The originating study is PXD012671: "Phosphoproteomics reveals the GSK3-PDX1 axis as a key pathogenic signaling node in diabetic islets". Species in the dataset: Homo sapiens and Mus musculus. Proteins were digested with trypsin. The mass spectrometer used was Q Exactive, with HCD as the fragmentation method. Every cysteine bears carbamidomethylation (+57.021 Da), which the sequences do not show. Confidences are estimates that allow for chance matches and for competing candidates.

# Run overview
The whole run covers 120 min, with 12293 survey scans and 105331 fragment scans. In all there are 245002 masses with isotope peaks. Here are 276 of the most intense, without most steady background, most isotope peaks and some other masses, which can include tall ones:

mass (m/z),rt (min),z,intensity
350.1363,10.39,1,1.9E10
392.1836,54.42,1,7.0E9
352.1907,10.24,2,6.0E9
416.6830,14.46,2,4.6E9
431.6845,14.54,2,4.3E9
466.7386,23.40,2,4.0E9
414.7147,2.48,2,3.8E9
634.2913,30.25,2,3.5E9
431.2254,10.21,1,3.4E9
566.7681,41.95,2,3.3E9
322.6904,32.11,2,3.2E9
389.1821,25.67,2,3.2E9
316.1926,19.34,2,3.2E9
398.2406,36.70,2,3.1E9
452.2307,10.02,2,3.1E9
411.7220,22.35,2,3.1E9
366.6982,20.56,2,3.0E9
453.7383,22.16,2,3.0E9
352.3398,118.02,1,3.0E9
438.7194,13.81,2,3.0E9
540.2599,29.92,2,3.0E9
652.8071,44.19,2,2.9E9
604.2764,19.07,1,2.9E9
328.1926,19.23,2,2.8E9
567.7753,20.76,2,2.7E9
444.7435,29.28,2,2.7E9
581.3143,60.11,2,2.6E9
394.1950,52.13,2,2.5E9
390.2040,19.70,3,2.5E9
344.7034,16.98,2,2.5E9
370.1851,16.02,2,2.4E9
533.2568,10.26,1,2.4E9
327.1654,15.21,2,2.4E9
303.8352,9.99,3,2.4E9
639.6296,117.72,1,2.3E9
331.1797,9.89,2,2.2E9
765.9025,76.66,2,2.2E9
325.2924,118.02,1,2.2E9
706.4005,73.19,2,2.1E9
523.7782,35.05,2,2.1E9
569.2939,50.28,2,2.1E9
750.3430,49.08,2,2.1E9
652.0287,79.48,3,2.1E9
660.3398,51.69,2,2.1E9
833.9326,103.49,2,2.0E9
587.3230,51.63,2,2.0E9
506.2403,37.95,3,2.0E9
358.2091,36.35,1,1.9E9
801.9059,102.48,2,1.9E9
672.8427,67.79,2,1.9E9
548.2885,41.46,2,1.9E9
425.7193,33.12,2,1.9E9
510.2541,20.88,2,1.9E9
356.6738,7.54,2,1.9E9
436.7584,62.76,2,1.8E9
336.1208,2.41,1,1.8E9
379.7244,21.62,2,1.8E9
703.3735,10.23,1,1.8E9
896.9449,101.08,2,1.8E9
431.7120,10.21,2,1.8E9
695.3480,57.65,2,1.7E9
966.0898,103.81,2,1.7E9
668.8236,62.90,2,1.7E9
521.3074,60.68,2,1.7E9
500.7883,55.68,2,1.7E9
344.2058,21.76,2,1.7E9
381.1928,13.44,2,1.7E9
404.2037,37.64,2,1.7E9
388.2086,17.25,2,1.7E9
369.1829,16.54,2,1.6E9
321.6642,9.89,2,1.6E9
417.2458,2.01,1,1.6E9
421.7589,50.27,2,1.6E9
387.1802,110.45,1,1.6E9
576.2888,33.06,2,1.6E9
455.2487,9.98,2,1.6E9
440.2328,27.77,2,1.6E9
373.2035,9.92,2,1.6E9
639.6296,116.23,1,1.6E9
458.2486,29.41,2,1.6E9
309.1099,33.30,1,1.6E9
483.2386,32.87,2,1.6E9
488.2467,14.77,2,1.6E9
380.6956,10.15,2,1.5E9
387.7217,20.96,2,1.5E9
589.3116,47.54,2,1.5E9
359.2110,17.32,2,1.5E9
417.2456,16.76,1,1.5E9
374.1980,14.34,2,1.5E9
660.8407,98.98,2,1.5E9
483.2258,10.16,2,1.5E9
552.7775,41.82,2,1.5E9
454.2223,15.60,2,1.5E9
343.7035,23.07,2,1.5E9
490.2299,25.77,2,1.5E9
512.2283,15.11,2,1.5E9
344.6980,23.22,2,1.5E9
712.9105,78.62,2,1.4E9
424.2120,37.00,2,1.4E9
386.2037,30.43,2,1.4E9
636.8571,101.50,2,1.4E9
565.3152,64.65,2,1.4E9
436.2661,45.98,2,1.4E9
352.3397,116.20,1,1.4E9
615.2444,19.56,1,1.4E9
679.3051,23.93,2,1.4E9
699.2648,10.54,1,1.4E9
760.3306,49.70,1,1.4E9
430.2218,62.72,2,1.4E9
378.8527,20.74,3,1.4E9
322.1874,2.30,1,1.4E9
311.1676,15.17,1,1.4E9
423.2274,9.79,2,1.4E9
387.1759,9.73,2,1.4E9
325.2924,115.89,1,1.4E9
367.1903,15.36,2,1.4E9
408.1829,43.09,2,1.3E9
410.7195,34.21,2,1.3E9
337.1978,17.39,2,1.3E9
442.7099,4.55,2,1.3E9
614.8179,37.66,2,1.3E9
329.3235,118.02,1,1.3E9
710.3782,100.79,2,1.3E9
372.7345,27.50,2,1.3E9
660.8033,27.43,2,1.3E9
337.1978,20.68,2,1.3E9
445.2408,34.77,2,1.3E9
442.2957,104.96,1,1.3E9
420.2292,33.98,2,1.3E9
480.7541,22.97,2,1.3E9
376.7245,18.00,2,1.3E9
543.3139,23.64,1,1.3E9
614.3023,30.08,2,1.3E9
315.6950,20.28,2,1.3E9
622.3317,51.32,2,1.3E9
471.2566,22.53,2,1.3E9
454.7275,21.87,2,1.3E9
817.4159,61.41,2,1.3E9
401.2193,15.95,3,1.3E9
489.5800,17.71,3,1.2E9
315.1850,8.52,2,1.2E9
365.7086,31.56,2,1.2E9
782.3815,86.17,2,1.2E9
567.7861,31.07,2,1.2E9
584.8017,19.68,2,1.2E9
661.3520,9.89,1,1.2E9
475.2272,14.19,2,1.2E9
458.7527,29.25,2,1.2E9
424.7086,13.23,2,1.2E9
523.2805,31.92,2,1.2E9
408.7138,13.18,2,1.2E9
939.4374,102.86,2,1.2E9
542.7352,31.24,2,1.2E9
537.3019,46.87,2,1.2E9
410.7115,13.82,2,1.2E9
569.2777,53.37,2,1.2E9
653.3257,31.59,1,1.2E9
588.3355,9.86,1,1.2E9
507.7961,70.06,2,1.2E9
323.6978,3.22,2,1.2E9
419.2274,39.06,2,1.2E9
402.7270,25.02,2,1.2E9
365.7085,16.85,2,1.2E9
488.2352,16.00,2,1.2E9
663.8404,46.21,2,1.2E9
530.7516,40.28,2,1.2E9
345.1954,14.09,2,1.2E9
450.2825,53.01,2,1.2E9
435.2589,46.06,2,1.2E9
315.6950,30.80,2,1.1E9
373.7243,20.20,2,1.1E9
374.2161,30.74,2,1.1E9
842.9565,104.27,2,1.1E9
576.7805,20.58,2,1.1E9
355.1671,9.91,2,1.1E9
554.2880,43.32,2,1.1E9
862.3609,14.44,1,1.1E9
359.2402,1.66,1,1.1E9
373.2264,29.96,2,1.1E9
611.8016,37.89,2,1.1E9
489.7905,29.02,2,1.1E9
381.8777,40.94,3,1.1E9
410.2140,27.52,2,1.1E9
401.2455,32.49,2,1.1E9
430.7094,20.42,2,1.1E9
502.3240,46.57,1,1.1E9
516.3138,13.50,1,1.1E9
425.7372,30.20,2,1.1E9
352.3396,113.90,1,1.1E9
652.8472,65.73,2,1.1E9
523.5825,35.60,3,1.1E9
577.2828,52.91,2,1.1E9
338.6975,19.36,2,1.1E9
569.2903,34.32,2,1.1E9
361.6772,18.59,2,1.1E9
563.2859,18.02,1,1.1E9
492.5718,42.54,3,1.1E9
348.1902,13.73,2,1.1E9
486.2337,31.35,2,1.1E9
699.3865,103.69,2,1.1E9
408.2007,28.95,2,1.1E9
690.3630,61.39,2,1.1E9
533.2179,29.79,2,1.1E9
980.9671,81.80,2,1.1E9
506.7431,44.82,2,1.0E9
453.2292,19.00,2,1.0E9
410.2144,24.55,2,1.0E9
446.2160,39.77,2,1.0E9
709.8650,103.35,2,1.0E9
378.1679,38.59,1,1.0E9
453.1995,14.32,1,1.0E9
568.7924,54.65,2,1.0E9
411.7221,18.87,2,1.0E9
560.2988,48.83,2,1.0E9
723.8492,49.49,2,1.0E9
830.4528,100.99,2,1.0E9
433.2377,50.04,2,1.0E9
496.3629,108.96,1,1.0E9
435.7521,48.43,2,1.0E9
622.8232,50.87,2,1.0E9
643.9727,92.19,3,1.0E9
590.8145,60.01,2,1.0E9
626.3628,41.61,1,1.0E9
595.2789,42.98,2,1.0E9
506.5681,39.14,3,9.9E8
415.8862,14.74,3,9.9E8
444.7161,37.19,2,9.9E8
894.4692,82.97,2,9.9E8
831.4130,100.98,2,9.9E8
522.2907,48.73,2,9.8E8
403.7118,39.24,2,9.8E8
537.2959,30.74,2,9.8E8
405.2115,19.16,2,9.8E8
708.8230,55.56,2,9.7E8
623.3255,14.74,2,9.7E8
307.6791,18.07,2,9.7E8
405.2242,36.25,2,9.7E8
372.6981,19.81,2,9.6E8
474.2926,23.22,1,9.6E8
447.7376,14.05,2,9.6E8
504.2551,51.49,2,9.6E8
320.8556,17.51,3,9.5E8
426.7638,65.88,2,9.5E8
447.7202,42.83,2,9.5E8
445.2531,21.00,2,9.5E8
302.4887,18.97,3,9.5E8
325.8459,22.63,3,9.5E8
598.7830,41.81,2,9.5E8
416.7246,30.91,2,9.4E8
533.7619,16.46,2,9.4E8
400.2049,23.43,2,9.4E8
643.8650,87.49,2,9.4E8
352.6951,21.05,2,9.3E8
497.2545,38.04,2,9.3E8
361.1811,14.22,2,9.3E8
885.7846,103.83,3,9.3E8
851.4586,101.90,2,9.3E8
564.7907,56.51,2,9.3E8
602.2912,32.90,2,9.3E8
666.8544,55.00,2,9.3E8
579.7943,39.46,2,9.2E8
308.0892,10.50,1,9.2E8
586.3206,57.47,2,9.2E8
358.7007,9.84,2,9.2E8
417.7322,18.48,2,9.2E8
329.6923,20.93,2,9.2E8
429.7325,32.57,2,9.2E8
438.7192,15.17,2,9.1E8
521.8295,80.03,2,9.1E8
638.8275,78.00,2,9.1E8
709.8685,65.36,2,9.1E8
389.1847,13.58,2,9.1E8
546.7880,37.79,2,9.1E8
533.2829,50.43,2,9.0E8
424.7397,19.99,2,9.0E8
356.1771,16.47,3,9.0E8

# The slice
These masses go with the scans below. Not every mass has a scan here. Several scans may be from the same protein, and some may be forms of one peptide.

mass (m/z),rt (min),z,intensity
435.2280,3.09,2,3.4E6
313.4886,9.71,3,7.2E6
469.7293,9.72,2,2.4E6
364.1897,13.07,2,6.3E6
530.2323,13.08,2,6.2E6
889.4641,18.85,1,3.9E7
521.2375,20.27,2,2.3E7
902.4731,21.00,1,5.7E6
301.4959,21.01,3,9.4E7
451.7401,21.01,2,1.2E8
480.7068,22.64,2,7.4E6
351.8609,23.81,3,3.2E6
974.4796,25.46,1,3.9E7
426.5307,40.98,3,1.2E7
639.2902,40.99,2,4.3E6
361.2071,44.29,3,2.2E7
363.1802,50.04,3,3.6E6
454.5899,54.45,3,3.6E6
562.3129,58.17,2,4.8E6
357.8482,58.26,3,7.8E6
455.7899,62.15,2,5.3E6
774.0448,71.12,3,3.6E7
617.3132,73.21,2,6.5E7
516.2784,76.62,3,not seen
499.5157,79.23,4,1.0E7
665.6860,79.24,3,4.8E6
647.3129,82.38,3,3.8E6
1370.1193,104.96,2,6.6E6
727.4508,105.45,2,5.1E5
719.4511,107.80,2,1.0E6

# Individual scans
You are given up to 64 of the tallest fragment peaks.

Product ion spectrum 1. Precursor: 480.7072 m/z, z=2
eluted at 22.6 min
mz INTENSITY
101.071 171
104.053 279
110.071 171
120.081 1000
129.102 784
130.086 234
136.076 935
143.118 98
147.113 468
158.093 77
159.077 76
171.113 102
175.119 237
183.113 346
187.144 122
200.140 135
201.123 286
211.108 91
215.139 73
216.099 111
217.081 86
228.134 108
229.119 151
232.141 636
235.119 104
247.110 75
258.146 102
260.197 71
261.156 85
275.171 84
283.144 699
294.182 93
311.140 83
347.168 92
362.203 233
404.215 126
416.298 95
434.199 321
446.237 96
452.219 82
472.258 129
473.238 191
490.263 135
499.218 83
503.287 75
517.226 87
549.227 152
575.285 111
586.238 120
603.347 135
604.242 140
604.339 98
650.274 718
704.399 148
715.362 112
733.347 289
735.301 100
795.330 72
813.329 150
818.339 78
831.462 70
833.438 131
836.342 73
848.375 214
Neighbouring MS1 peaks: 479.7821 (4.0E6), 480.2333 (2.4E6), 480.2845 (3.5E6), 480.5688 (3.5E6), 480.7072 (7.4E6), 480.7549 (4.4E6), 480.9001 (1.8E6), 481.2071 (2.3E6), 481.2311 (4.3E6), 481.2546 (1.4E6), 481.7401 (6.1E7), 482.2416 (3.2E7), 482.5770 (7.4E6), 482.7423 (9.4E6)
Fragment annotation: imm F at 120.081 | imm Y at 136.076 | y6 at 650.274 | a2 at 283.144 | y2 at 232.141 | y4 at 434.199 | y1 at 175.119 | y5 at 549.227 | y3 at 347.168 | internal TD at 217.081 | b2 at 311.140 | y1-NH3 at 158.093 | y7-H2O at 795.330
Match: FYTDSN[+0.9840]GR, probability 99%

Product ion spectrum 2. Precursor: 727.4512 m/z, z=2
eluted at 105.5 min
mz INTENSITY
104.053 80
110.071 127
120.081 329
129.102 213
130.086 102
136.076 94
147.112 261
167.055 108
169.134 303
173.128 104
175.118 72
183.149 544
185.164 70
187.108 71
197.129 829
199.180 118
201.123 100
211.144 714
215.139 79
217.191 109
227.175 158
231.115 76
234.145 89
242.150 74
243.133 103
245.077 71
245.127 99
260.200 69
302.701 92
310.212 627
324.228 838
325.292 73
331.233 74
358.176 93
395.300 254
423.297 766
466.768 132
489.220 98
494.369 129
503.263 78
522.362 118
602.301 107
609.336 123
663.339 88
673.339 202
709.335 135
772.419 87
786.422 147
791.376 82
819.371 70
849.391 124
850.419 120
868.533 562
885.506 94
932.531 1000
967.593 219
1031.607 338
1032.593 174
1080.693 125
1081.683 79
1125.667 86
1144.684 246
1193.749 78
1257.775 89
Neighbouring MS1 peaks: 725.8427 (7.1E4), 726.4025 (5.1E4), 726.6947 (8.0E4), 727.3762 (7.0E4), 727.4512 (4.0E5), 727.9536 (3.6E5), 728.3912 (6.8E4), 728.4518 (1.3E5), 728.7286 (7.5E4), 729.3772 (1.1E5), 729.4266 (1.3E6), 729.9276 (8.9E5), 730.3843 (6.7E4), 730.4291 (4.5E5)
Fragment annotation: y8 at 932.531 | internal PII at 324.228 | b2 at 197.129 | b4 at 423.297 | b3 at 310.212 | y8-CH4SO at 868.533 | y9 at 1031.607 | a2 at 169.134 | y1 at 147.112 | a4 at 395.300 | y10 at 1144.684 | y1-H2O at 129.102 | internal PIMM[+15.9949]LA at 673.339 | y8^2 at 466.768 | a5 at 494.369 | b5 at 522.362 | internal PIMM[+15.9949]L at 602.301 | y1-NH3 at 130.086 | internal PIMM[+15.9949] at 489.220 | y11 at 1257.775 | imm M at 104.053 | y3 at 331.233 | y2 at 260.200
Match: VPIIVPIMM[+15.9949]LAIK, probability 35%; else VPIIVPIM[+15.9949]MLAIK, probability 35%; else VPIIVP[+15.9949]IMMLAIK, probability 5%
The fragments leave the site open.

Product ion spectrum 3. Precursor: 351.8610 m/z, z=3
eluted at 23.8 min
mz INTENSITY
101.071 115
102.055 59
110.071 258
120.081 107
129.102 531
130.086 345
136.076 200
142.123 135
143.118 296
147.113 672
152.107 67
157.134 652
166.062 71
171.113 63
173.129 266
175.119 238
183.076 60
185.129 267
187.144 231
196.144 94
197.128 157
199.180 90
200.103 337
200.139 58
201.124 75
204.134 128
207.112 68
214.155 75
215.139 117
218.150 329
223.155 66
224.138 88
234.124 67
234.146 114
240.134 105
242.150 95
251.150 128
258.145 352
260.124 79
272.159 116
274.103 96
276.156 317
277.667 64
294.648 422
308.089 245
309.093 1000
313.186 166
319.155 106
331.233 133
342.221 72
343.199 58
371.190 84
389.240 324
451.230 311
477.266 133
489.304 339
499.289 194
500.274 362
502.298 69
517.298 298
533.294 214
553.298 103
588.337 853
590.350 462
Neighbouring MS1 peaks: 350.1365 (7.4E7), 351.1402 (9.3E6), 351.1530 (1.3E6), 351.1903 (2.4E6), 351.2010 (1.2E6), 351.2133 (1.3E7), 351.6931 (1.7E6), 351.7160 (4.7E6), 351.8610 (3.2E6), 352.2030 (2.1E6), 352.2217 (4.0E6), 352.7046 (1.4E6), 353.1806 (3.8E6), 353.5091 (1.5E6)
Fragment annotation: y1 at 147.113 | y1-H2O at 129.102 | y2-NH3 at 258.145 | y1-NH3 at 130.086 | imm H at 110.071 | b3 at 272.159 | imm Q at 101.071
Match: ASISVHSPQK, probability 40%; else ITDAFSSLAK with an M+1 precursor, probability 20%
Another sequence also explains some of the peaks.

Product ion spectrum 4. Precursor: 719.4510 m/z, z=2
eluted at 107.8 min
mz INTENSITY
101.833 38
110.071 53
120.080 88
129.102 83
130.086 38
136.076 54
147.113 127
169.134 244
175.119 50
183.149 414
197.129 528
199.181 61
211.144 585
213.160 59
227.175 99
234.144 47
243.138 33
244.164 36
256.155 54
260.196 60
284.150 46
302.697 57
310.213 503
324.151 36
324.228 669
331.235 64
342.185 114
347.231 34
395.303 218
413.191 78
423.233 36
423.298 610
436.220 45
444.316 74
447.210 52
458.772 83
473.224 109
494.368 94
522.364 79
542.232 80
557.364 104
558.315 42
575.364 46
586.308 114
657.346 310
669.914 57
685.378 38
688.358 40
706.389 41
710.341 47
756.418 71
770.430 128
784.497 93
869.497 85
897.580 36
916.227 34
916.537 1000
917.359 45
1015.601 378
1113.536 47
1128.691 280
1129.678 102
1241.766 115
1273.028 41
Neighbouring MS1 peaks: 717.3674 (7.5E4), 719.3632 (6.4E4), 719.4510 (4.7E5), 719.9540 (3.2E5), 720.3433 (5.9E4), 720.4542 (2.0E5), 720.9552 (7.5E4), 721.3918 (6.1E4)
Fragment annotation: y8 at 916.537 | internal PII at 324.228 | b4 at 423.298 | internal PI at 211.144 | b2 at 197.129 | b3 at 310.213 | internal PI-CO at 183.149 | y9 at 1015.601 | internal PIMMLA at 657.346 | y10 at 1128.691 | a2 at 169.134 | a4 at 395.303 | y1 at 147.113 | y11 at 1241.766 | internal PIMML at 586.308 | internal PIM at 342.185 | internal PIMM at 473.224 | internal II at 227.175 | a5 at 494.368 | y1-H2O at 129.102 | y8^2 at 458.772 | b5 at 522.364 | y4 at 444.316 | y3 at 331.235 | internal II-CO at 199.181 | y2 at 260.196 | internal IV at 213.160 | y12^2 at 669.914 | internal MMLA at 447.210 | y5 at 575.364 | y6 at 706.389 | y1-NH3 at 130.086
Match: VPIIVPIMMLAIK, probability 99%

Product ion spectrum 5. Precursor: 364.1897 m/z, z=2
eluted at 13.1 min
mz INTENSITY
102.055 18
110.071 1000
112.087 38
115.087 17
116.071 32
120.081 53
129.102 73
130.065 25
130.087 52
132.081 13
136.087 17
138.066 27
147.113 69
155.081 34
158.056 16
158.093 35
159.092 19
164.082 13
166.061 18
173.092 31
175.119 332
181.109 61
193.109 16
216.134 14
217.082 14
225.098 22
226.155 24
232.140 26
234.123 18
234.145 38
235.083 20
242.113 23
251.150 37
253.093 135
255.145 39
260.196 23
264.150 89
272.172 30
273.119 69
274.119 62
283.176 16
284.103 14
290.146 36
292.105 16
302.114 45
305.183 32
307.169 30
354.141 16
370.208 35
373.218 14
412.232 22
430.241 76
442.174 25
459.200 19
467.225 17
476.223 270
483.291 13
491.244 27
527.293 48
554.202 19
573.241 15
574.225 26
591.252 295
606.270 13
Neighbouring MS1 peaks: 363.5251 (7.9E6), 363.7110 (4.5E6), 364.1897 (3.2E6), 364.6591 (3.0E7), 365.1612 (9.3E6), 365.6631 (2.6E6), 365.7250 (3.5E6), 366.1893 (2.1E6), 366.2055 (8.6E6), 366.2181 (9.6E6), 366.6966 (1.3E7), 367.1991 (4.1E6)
Fragment annotation: y1 at 175.119 | y5^2 at 264.150 | y4 at 430.241 | y5 at 527.293 | y2-NH3 at 255.145 | imm R-NH3 at 112.087 | y1-NH3 at 158.093 | a2 at 173.092 | y2 at 272.172 | y4-H2O at 412.232 | a1 at 102.055 | y3 at 373.218
Match: EAPGTPR, probability 98%

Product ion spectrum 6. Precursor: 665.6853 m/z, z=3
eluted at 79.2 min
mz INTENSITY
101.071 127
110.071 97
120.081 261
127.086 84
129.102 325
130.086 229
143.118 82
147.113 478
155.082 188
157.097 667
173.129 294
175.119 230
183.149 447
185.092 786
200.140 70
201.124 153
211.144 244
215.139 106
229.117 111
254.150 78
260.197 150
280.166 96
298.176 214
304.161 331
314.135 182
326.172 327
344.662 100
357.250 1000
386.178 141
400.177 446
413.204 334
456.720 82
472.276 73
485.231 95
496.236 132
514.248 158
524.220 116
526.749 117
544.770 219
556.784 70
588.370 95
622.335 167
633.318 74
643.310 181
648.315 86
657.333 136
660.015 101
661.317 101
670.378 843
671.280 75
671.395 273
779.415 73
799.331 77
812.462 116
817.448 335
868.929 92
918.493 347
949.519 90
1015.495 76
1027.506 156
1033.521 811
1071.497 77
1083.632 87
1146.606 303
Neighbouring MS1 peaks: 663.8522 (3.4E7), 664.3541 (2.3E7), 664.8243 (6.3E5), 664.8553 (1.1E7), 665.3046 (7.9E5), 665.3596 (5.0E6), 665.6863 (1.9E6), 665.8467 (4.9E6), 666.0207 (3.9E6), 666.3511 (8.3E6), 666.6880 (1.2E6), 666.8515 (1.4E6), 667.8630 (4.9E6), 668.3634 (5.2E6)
Fragment annotation: y1 at 147.113 | b6^2 at 400.177 | y1-H2O at 129.102 | imm F at 120.081 | y1-NH3 at 130.086 | y2 at 260.197 | imm Q at 101.071 | b9-H2O^2 at 526.749 | b4 at 524.220 | y7 at 812.462 | p-NH3^3 at 660.015 | imm H at 110.071 | b8^2 at 485.231 | y5 at 588.370 | b7^2 at 456.720
Match: DRDHFQLGTLSHTLNIK, probability 99%

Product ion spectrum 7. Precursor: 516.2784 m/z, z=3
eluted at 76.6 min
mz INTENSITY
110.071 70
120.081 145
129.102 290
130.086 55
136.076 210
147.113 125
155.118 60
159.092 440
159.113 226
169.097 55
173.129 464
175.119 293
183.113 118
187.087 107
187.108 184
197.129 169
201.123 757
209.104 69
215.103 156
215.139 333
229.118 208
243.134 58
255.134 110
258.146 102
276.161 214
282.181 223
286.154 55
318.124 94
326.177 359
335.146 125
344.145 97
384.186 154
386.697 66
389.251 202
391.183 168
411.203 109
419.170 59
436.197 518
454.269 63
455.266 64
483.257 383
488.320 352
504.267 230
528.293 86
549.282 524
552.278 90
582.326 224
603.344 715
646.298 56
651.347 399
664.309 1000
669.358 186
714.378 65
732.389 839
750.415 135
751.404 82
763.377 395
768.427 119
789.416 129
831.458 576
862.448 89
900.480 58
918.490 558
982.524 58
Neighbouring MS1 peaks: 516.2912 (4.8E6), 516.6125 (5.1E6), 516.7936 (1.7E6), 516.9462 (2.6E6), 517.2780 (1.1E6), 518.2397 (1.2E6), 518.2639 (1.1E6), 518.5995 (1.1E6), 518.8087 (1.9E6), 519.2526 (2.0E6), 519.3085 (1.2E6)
Fragment annotation: no ion series assigned
Match: unidentified
Some peaks fit a peptide that may have been co-isolated: LSVEDVLTR, 2+, precursor 516.29. Ions: y1 at 175.119 | b2 at 201.123 | y3 at 389.251 | y4 at 488.320 | y5 at 603.344 | y6 at 732.389 | y7 at 831.458 | y8 at 918.490

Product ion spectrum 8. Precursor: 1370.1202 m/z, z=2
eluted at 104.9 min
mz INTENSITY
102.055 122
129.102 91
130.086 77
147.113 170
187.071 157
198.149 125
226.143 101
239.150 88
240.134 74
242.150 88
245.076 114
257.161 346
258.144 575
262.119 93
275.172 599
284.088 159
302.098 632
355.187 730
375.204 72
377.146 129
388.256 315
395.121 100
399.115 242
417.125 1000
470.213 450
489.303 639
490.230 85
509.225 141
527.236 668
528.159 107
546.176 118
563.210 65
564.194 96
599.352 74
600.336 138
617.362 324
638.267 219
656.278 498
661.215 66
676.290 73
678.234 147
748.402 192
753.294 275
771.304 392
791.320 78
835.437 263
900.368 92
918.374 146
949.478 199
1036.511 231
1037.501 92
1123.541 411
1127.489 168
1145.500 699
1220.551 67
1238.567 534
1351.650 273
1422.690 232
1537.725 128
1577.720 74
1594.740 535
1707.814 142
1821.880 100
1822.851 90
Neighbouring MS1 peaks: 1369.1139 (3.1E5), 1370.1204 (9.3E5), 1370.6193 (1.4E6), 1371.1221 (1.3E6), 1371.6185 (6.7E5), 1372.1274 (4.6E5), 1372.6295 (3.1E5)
Fragment annotation: no ion series assigned
Match: none found

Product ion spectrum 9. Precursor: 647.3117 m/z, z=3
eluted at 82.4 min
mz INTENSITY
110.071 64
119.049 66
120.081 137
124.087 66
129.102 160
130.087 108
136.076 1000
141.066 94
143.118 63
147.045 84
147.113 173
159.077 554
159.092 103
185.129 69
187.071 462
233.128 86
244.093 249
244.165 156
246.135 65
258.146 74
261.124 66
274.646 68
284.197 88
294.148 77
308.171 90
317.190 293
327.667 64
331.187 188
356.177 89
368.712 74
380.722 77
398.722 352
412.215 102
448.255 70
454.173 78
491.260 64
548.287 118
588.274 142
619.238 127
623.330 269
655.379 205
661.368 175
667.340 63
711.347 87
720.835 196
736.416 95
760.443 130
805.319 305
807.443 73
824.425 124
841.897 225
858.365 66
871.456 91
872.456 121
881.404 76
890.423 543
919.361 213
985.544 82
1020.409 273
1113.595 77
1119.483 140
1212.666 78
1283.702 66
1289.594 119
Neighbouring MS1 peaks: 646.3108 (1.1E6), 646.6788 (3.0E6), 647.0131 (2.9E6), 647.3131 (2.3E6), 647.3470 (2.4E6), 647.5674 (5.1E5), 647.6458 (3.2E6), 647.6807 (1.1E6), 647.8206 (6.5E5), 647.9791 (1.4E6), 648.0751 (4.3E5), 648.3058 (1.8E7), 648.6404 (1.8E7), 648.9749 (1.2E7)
Fragment annotation: b6 at 623.330 | y1 at 147.113 | y1-H2O at 129.102 | imm F at 120.081 | y1-NH3 at 130.087 | b7 at 736.416 | b3 at 308.171 | y2 at 294.148 | y9-CH4SO at 881.404 | b7^2 at 368.712 | b8 at 807.443 | y8 at 858.365 | imm H at 110.071
Match: HGIPFALATSSGSASFDM[+15.9949]K, probability 90%

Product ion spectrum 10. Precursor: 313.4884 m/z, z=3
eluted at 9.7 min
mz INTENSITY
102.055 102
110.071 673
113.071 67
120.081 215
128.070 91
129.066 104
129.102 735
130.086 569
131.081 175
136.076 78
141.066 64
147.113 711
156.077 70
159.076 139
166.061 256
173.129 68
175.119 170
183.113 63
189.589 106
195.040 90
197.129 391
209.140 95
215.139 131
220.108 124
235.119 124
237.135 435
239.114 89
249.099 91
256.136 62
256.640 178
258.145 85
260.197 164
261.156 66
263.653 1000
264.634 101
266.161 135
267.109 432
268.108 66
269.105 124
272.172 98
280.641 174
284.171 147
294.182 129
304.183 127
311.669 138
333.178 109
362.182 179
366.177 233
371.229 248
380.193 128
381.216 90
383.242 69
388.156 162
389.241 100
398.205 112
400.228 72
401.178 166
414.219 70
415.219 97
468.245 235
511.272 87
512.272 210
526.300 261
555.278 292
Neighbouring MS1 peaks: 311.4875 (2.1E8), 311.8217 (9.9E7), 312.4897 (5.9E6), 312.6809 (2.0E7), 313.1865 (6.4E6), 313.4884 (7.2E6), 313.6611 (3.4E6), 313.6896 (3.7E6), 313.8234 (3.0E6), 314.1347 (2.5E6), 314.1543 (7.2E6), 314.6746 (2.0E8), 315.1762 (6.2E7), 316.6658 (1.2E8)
Fragment annotation: y1-H2O at 129.102 | y1 at 147.113 | imm H at 110.071 | y1-NH3 at 130.086 | b3-H2O at 388.156 | b2 at 269.105 | y3 at 333.178 | imm E at 102.055 | y4-NH3 at 415.219 | y2-H2O at 258.145
Match: HMHTVGEK, probability 90%

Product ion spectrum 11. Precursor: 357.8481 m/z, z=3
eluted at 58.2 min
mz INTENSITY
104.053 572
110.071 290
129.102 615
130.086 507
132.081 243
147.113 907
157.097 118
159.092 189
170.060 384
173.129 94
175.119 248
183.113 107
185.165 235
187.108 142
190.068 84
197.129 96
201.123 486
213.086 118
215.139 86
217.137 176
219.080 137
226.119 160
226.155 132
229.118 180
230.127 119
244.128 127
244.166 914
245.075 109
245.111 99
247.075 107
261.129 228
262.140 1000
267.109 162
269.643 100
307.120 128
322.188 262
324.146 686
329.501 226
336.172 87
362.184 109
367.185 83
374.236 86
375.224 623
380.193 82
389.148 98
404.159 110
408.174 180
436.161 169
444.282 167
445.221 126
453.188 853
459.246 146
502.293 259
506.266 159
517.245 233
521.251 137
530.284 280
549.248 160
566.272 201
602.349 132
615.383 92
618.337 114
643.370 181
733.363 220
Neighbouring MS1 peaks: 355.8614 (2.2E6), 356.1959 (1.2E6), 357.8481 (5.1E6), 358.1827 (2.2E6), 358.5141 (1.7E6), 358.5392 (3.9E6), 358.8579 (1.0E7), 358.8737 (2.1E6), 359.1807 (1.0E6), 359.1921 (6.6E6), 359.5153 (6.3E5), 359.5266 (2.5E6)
Fragment annotation: y2 at 262.140 | y1 at 147.113 | b3 at 453.188 | b2 at 324.146 | y3 at 375.224 | y1-H2O at 129.102 | imm M at 104.053 | y1-NH3 at 130.086 | imm H at 110.071 | b4 at 566.272 | imm W at 159.092 | y4 at 506.266 | y2-H2O at 244.128 | internal HEL-H2O at 362.184 | y2-NH3 at 245.111 | internal HEL at 380.193
Match: WHELMLDK, probability 99%

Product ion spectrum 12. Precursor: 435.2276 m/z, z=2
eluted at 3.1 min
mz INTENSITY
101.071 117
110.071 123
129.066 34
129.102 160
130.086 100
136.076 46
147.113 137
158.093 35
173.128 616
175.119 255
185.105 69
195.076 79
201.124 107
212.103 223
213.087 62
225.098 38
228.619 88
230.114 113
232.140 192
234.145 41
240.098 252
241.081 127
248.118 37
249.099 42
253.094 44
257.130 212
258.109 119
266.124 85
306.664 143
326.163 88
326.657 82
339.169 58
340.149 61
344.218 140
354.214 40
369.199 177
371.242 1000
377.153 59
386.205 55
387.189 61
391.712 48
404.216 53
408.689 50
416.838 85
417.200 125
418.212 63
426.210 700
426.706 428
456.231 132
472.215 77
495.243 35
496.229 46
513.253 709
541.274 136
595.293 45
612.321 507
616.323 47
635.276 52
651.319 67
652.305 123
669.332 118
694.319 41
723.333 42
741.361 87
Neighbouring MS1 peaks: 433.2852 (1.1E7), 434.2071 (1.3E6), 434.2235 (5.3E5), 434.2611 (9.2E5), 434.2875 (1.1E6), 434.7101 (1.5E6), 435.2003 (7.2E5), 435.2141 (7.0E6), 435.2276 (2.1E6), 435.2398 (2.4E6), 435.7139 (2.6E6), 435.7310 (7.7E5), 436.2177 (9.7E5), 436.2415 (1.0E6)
Fragment annotation: a2 at 173.128 | y1-H2O at 129.102 | y1 at 147.113 | y4 at 541.274 | imm H at 110.071 | y5-NH3 at 652.305 | y5 at 669.332 | imm Q at 101.071 | b2 at 201.124 | y1-NH3 at 130.086 | y5-H2O^2 at 326.163 | y5-NH3^2 at 326.657 | y5-H2O at 651.319 | y3-NH3 at 387.189 | y3-H2O at 386.205 | y3 at 404.216 | y6^2 at 391.712
Match: SLQHQEK, probability 99%

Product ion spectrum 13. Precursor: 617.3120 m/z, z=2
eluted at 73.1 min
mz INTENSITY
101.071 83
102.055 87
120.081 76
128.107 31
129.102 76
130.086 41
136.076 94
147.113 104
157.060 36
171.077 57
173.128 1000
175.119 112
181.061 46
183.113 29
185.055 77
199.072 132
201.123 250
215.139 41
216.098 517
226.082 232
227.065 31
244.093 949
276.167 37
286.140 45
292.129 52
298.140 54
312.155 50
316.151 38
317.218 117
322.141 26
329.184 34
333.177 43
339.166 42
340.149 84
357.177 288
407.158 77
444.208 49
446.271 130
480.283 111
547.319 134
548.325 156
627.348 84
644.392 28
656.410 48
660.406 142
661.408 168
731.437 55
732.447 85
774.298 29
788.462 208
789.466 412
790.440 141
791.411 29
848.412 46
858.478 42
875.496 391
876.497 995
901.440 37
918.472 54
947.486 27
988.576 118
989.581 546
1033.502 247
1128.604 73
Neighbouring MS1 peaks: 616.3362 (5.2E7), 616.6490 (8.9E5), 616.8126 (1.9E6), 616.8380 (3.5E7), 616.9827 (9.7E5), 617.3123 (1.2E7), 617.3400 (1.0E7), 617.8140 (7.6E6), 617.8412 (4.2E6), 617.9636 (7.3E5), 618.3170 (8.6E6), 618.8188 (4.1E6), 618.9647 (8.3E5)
Fragment annotation: a2 at 173.128 | b2 at 201.123 | y8 at 1033.502 | y3 at 317.218 | y4 at 480.283 | y1 at 147.113 | imm Y at 136.076 | y5 at 627.348 | imm Q at 101.071 | internal DQY at 407.158 | y1-H2O at 129.102 | imm F at 120.081 | b3-H2O at 298.140 | y7 at 918.472 | b4 at 444.208 | y1-NH3 at 130.086 | b3 at 316.151 | y7-NH3 at 901.440 | b2-H2O at 183.113
Match: TVDQYFYGIK, probability 99%
Probable co-eluting peptide: ADVVESWIGEK, 2+, precursor 616.81. Ions: b3 at 286.140 | y3 at 333.177 | y7 at 848.412 | y8 at 947.486

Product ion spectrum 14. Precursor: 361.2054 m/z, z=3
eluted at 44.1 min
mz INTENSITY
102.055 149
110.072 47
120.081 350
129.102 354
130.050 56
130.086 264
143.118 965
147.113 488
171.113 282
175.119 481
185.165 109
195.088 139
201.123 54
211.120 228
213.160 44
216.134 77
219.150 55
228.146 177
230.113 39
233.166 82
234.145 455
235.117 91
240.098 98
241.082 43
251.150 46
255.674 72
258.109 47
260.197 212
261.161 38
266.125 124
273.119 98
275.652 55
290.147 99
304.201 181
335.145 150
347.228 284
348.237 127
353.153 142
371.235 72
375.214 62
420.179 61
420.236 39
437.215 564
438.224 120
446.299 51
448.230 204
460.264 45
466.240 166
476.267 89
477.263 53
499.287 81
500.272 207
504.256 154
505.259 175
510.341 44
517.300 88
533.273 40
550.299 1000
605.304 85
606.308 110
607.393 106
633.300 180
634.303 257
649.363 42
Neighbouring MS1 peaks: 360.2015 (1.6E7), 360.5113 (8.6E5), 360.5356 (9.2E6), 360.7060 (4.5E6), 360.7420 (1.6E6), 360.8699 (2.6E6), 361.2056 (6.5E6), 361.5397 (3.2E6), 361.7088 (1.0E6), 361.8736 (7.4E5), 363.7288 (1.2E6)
Fragment annotation: y1 at 147.113 | y1-H2O at 129.102 | y1-NH3 at 130.086 | y2 at 260.197 | y4-NH3 at 500.272 | b5-H2O at 448.230 | b5 at 466.240 | b4-H2O at 335.145 | imm E at 102.055 | b4 at 353.153 | b2 at 195.088 | b3 at 266.125 | y4 at 517.300 | y4-H2O at 499.287 | y3-H2O at 371.235 | imm H at 110.072
Match: GHASLVQELK, probability 99%
Probable co-eluting peptide: ARFEEVLSK, 3+, precursor 360.20. Ions: b2 at 228.146 | y2 at 234.145 | y3 at 347.228 | b3 at 375.214 | y4 at 446.299 | b4 at 504.256 | b5 at 633.300

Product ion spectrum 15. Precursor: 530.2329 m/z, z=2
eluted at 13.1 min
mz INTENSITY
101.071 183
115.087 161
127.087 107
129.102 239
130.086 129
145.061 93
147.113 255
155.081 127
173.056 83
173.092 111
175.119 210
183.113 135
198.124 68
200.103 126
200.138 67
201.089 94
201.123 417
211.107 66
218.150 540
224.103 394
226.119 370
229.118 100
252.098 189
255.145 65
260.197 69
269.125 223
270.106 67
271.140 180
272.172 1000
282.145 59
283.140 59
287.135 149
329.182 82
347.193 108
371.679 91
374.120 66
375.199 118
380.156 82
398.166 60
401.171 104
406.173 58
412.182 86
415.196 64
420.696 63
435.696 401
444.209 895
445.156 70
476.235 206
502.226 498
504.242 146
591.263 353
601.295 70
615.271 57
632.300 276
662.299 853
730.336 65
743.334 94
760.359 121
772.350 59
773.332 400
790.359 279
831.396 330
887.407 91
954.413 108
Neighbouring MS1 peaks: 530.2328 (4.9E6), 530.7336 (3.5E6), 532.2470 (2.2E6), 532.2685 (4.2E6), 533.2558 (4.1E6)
Fragment annotation: y8^2 at 444.209 | y6 at 662.299 | y2 at 218.150 | y2-NH3 at 201.123 | y8-NH3^2 at 435.696 | y7-NH3 at 773.332 | internal PQ at 226.119 | y5 at 591.263 | y7 at 790.359 | y1 at 147.113 | y1-H2O at 129.102 | y4 at 476.235 | b3-H2O at 252.098 | imm Q at 101.071 | y1-NH3 at 130.086 | internal GP at 155.081 | internal QA at 200.103 | internal EA-CO at 173.092 | y3 at 347.193 | internal GP-CO at 127.087 | internal EA at 201.089 | a2 at 145.061 | y8 at 887.407 | internal PQAD at 412.182 | b2 at 173.056 | y3-H2O at 329.182 | b4-H2O at 380.156 | internal ADEE at 445.156 | internal PQ-CO at 198.124 | b3 at 270.106 | y2-H2O at 200.138 | internal DEE at 374.120 | b4 at 398.166 | y7-H2O at 772.350 | internal GPQ at 283.140
Match: DGPQADEEAK, probability 99%

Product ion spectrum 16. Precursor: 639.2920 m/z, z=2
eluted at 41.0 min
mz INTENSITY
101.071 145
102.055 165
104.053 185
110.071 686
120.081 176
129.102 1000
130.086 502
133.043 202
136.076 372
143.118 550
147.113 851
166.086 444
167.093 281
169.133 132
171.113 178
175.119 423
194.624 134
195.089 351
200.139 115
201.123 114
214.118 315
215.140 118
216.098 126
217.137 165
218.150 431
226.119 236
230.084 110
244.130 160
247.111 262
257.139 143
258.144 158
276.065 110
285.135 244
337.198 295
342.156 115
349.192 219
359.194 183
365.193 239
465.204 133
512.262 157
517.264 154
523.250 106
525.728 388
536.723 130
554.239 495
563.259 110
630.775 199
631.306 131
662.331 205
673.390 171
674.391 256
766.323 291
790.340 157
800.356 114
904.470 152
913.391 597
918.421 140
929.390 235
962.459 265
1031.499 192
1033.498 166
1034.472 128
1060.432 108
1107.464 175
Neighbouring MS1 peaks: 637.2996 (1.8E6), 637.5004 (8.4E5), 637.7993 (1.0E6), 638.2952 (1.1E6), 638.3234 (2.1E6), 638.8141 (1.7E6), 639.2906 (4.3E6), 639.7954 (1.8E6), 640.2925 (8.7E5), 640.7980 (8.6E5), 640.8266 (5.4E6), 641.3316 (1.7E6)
Fragment annotation: y1-H2O at 129.102 | y1 at 147.113 | imm H at 110.071 | y7 at 913.391 | a2 at 143.118 | y1-NH3 at 130.086 | y9^2 at 554.239 | y2 at 218.150 | y8^2 at 525.728 | internal GH at 195.089 | a4 at 337.198 | y6 at 766.323 | internal GH-CO at 167.093 | internal HF at 285.135 | b4 at 365.193 | b8 at 929.390 | y3 at 349.192 | imm C(cam) at 133.043 | p-NH3^2 at 630.775 | imm M at 104.053 | b2 at 171.113 | imm F at 120.081 | y9 at 1107.464 | imm E at 102.055 | b5 at 512.262 | imm Q at 101.071 | internal HF-CO at 257.139 | b8^2 at 465.204 | a3 at 200.139 | internal GHF at 342.156 | y2-NH3 at 201.123 | b7 at 800.356 | b9 at 1060.432
Match: GIGHFCQEMAK, probability 99%

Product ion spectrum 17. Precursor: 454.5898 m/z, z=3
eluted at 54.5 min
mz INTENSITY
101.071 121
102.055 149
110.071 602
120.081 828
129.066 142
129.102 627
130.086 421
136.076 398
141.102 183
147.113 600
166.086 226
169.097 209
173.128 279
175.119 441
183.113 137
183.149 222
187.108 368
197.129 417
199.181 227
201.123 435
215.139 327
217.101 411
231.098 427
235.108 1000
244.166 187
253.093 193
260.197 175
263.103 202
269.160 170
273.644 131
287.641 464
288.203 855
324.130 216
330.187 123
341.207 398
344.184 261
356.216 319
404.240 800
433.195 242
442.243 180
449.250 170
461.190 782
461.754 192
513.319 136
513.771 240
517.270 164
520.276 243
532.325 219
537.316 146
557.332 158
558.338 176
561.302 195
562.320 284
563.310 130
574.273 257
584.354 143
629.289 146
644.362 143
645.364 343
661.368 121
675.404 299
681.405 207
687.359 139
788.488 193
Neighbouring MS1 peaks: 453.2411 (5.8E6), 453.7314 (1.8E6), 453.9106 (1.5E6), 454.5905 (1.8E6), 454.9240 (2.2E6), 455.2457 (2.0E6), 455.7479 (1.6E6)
Fragment annotation: b4 at 461.190 | y1-H2O at 129.102 | imm H at 110.071 | y1 at 147.113 | b5^2 at 287.641 | b4^2 at 231.098 | y1-NH3 at 130.086 | y6 at 675.404 | y5 at 562.320 | b6^2 at 344.184 | b5 at 574.273 | a4 at 433.195 | b3 at 324.130 | y7 at 788.488 | b2 at 253.093 | b8-H2O^2 at 442.243 | y2 at 260.197 | b6 at 687.359
Match: HDAHLLITNSIK, probability 99%

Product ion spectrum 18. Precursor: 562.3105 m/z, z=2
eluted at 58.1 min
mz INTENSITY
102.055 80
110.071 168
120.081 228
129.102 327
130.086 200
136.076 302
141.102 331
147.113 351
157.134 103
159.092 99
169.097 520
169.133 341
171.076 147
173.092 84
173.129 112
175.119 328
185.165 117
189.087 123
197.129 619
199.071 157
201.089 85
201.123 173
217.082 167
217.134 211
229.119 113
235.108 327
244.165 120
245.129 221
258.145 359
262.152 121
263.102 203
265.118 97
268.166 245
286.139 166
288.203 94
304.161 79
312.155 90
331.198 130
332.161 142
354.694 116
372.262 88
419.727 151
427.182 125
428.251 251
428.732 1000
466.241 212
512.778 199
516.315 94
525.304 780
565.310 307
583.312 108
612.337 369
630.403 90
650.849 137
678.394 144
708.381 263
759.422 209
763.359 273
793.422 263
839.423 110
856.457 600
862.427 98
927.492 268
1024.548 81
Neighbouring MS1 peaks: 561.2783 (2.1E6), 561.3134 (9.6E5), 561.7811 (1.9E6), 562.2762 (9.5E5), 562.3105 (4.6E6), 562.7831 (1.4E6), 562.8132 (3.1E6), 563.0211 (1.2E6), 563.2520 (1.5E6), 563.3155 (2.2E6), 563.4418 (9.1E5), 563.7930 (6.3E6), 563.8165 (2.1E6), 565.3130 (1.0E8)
Fragment annotation: y8^2 at 428.732 | y5 at 525.304 | b2 at 197.129 | y8 at 856.457 | internal PA at 169.097 | y6 at 612.337 | y1 at 147.113 | a2 at 169.133 | internal PA-CO at 141.102 | y1-H2O at 129.102 | internal FS at 235.108 | y9 at 927.492 | b8 at 793.422 | y4 at 428.251 | b3 at 268.166 | imm F at 120.081 | internal PF at 245.129 | internal PF-CO at 217.134 | y1-NH3 at 130.086 | y10^2 at 512.778 | y8-H2O^2 at 419.727 | internal PFS at 332.161 | y3 at 331.198 | y8-NH3 at 839.423 | y10 at 1024.548
Match: VPAPFSPPPSK, probability 99%

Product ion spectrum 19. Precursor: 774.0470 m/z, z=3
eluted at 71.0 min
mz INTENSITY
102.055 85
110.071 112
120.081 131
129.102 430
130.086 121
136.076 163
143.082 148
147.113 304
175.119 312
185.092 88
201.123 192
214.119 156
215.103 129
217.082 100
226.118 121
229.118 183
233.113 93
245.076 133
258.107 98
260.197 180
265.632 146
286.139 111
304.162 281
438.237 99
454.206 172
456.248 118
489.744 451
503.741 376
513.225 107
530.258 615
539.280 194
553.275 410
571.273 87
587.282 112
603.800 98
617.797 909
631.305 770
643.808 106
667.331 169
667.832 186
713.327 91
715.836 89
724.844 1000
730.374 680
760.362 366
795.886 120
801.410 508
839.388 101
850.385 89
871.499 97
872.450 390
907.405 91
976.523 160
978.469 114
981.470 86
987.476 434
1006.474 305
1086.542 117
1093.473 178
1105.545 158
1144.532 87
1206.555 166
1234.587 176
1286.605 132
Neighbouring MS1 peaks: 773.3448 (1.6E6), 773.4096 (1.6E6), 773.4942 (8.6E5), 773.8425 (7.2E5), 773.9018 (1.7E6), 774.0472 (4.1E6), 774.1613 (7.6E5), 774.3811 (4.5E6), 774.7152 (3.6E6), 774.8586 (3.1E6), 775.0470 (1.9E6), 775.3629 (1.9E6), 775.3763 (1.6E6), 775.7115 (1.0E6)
Fragment annotation: b13^2 at 724.844 | b11^2 at 617.797 | y5 at 631.305 | y6 at 730.374 | y4 at 530.258 | y7 at 801.410 | y9 at 987.476 | b10^2 at 553.275 | y8 at 872.450 | b9^2 at 503.741 | b14^2 at 760.362 | y1 at 175.119 | b9 at 1006.474 | y2 at 304.162 | internal SI at 201.123 | b12^2 13C at 667.832 | internal VE at 229.118 | b11 at 1234.587 | b8^2 at 454.206 | b12^2 at 667.331 | imm Y at 136.076 | b10 at 1105.545 | internal AA at 143.082 | y4^2 at 265.632 | internal VD at 215.103 | b15^2 at 795.886 | y10 at 1086.542 | imm H at 110.071 | internal VDA at 286.139 | y4-NH3 at 513.225 | internal DAA at 258.107 | b6 at 713.327 | b8 at 907.405 | b13-H2O^2 at 715.836 | b7 at 850.385 | imm E at 102.055
Match: [-17.0265]-QYTSIHHGVVEVDAAVTPEER, probability 99%

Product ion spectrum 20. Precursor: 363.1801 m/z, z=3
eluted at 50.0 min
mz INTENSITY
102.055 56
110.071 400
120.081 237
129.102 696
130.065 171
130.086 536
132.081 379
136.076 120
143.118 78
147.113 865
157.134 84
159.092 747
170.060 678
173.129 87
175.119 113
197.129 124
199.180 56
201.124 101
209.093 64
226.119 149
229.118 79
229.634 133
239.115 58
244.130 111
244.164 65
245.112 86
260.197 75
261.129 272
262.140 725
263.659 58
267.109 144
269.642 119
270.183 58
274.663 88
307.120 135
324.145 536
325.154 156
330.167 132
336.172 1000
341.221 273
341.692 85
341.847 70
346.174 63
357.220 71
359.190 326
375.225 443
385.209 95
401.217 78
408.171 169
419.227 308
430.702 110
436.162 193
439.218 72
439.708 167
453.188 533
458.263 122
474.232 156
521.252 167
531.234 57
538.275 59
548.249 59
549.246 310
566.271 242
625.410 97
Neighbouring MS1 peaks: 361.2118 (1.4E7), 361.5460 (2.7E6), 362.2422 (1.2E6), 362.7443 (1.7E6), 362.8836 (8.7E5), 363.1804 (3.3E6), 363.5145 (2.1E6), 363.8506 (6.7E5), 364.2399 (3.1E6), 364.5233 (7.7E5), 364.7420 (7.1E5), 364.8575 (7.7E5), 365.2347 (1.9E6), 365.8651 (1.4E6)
Against scan 11, this peptide measures about 16.00 Da heavier. The peaks in common include that scan's b2, b3, b4, y1, y2 and y3.
Fragment annotation: y1 at 147.113 | imm W at 159.092 | y2 at 262.140 | y1-H2O at 129.102 | y1-NH3 at 130.086 | b2 at 324.145 | b3 at 453.188 | y3 at 375.225 | imm H at 110.071 | b4 at 566.271 | y4-CH4SO at 458.263 | y2-H2O at 244.130 | y2-NH3 at 245.112 | p-CH4SO^3 at 341.847 | a4 at 538.275 | imm E at 102.055
Match: WHELM[+15.9949]LDK, probability 99%

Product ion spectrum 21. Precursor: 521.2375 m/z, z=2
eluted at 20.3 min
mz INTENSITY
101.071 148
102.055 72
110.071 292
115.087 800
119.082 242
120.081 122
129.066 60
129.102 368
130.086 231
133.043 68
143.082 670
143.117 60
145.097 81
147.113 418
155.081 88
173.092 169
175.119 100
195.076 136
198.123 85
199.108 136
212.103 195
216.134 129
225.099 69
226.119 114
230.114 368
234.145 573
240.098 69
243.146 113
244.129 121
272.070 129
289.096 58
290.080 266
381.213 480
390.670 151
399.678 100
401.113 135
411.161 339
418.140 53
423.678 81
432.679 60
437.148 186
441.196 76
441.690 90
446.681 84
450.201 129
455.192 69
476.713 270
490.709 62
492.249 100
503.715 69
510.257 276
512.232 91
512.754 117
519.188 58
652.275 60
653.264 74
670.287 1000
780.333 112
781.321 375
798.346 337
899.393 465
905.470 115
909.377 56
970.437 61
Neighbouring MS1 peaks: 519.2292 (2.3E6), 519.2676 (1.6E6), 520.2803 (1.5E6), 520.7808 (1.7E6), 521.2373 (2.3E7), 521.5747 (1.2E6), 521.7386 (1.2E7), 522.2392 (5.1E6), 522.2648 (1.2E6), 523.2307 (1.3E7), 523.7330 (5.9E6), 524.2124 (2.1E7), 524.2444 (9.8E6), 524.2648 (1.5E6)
Fragment annotation: y5 at 670.287 | a2 at 115.087 | b2 at 143.082 | y2 at 234.145 | y3 at 381.213 | y7 at 899.393 | y1 at 147.113 | y6-NH3 at 781.321 | internal TQ at 230.114 | y1-H2O at 129.102 | y6 at 798.346 | y4 at 510.257 | y8-H2O^2 at 476.713 | internal CE at 290.080 | y1-NH3 at 130.086 | internal TQ-H2O at 212.103 | internal CEF at 437.148 | internal AT at 173.092 | y6-H2O^2 at 390.670 | imm Q at 101.071 | y7^2 at 450.201 | internal CE-H2O at 272.070 | a3 at 216.134 | imm F at 120.081 | b3 at 244.129 | b3-H2O at 226.119 | y6-H2O at 780.333 | y6^2 at 399.678 | y4-H2O at 492.249 | p-H2O^2 at 512.232 | y7-NH3^2 at 441.690 | internal AT-H2O at 155.081 | internal AT-CO at 145.097 | y7-H2O^2 at 441.196 | y5-NH3 at 653.264 | imm E at 102.055 | imm C(cam) at 133.043 | y8 at 970.437 | y5-H2O at 652.275 | internal TQCE at 519.188 | internal QC at 289.096 | internal QCE at 418.140
Match: AATQCEFSK, probability 99%

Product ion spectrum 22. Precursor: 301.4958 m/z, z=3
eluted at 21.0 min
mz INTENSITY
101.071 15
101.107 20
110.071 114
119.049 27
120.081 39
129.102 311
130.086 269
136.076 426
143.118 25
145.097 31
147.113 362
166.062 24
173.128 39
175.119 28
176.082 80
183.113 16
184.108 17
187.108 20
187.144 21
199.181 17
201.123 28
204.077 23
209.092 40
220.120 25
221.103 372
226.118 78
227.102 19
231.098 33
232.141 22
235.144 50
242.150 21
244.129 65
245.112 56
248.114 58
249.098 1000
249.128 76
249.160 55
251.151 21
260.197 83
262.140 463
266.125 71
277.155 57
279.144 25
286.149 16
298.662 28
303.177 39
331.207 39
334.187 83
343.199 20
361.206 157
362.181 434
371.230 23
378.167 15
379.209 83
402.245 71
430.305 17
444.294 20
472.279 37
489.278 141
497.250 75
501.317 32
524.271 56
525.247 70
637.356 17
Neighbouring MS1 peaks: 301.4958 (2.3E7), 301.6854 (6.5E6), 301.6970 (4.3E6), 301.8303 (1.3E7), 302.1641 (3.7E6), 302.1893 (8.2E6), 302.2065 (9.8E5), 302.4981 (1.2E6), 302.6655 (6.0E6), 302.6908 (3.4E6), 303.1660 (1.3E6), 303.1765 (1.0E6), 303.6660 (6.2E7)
Fragment annotation: b2-NH3 at 249.098 | y2 at 262.140 | b3-NH3 at 362.181 | imm Y at 136.076 | y1 at 147.113 | y1-H2O at 129.102 | y1-NH3 at 130.086 | y3 at 361.206 | imm H at 110.071 | b3 at 379.209 | b2 at 266.125 | b4-NH3 at 525.247 | y2-H2O at 244.129 | b2-H2O at 248.114 | internal LY at 277.155 | y2-NH3 at 245.112 | y4 at 524.271 | internal LY-CO at 249.160 | internal HL at 251.151 | imm K at 101.107 | y3-H2O at 343.199 | y5 at 637.356 | internal YVD at 378.167 | a1 at 101.071
Match: QHLYVDK, probability 99%

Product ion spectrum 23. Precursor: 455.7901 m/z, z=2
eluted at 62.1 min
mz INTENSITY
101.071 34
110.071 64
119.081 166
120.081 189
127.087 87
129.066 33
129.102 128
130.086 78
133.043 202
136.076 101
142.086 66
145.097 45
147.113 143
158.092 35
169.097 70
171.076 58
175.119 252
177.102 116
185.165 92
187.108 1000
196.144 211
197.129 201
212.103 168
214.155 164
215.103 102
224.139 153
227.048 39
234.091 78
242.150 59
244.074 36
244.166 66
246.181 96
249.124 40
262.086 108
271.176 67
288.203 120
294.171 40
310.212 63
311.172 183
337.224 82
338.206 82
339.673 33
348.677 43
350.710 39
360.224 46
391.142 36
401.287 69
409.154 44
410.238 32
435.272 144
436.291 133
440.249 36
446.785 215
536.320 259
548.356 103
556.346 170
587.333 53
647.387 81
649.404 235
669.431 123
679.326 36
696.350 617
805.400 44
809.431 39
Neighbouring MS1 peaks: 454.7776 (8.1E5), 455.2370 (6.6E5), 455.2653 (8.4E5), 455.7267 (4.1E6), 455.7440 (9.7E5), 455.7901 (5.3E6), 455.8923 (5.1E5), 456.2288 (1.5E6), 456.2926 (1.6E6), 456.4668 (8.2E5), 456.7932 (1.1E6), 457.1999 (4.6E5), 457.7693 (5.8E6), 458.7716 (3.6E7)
Fragment annotation: p-H2O^2 at 446.785 | internal VPN at 311.172 | y5 at 556.346 | a2 at 214.155 | b2-H2O at 224.139 | y1 at 147.113 | b4-H2O at 436.291 | y1-H2O at 129.102 | y6 at 669.431 | y2 at 246.181 | b3-NH3 at 338.206 | b3-H2O at 337.224 | b6-H2O at 647.387 | y1-NH3 at 130.086 | internal IVP at 310.212 | b2 at 242.150 | y3 at 360.224 | y4-NH3 at 440.249 | a1 at 101.071 | internal VPNV at 410.238
Match: QLIVPNVK, probability 99%
Probable co-eluting peptide: TCTFILR, 2+, precursor 455.74. Ions: y1 at 175.119 | b2 at 262.086 | y2 at 288.203 | y3 at 401.287 | y4 at 548.356 | y5 at 649.404 | y6 at 809.431

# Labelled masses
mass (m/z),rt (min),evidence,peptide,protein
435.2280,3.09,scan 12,SLQHQEK,NHSL3
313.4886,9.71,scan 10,HMHTVGEK,APTX
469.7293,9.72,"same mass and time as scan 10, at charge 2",HMHTVGEK,APTX
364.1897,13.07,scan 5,EAPGTPR,NHSL3
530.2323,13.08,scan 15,DGPQADEEAK,AP1G2
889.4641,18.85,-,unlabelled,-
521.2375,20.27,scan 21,AATQCEFSK,DCUN1D1 (or a close relative)
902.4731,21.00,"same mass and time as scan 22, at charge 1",QHLYVDK,SUCLG1
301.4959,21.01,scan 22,QHLYVDK,SUCLG1
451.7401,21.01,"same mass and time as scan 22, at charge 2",QHLYVDK,SUCLG1
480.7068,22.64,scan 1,FYTDSN[+0.9840]GR,MAN2B1
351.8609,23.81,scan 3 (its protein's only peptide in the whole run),ASISVHSPQK (only a guess),"AKAP10, if the peptide is right (rests on one peptide)"
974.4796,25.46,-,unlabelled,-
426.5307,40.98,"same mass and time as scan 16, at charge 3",GIGHFCQEMAK,SDSL
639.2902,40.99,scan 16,GIGHFCQEMAK,SDSL
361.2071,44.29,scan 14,GHASLVQELK,SDSL
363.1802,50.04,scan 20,WHELM[+15.9949]LDK,ASAH1
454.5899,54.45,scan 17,HDAHLLITNSIK,AP1G2
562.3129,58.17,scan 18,VPAPFSPPPSK,NHSL3
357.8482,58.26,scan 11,WHELMLDK,ASAH1
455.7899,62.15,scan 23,QLIVPNVK,AP3B1
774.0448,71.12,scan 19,[-17.0265]-QYTSIHHGVVEVDAAVTPEER,APP
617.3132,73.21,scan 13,TVDQYFYGIK,MAN2B1
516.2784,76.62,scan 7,unlabelled,-
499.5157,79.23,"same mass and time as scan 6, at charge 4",DRDHFQLGTLSHTLNIK,AP3B1
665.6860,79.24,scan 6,DRDHFQLGTLSHTLNIK,AP3B1
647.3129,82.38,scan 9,HGIPFALATSSGSASFDM[+15.9949]K,PUDP
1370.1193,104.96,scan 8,unlabelled,-
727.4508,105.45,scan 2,VPIIVPIMM[+15.9949]LAIK (only a guess),"AP3B1 (or a close relative), if the peptide is right"
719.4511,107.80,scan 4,VPIIVPIMMLAIK,AP3B1 (or a close relative)

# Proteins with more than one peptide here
- Scans 1 and 13: 2 peptides of Lysosomal alpha-mannosidase (MAN2B1, O00754). These scans cover residues 80-89 and 743-750 of its 1011 residues.
- Scans 4, 6 and 23: 3 peptides of AP-3 complex subunit beta-1 (AP3B1, O00203). These scans cover residues 144-156, 579-586 and 613-629 of its 1094 residues. 1 of the peptides could also come from a close relative. Scan 2 may belong here too.
- Scans 5, 12 and 18: 3 peptides of NHS-like protein 3 (NHSL3, Q9P206). These scans cover residues 72-78, 181-187 and 607-617 of its 1035 residues.
- Scans 14 and 16: 2 peptides of Serine dehydratase-like (SDSL, Q96GA7). These scans cover residues 51-61 and 150-159 of its 329 residues.
- Scans 15 and 17: 2 peptides of AP-1 complex subunit gamma-like 2 (AP1G2, O75843). These scans cover residues 98-109 and 591-600 of its 785 residues.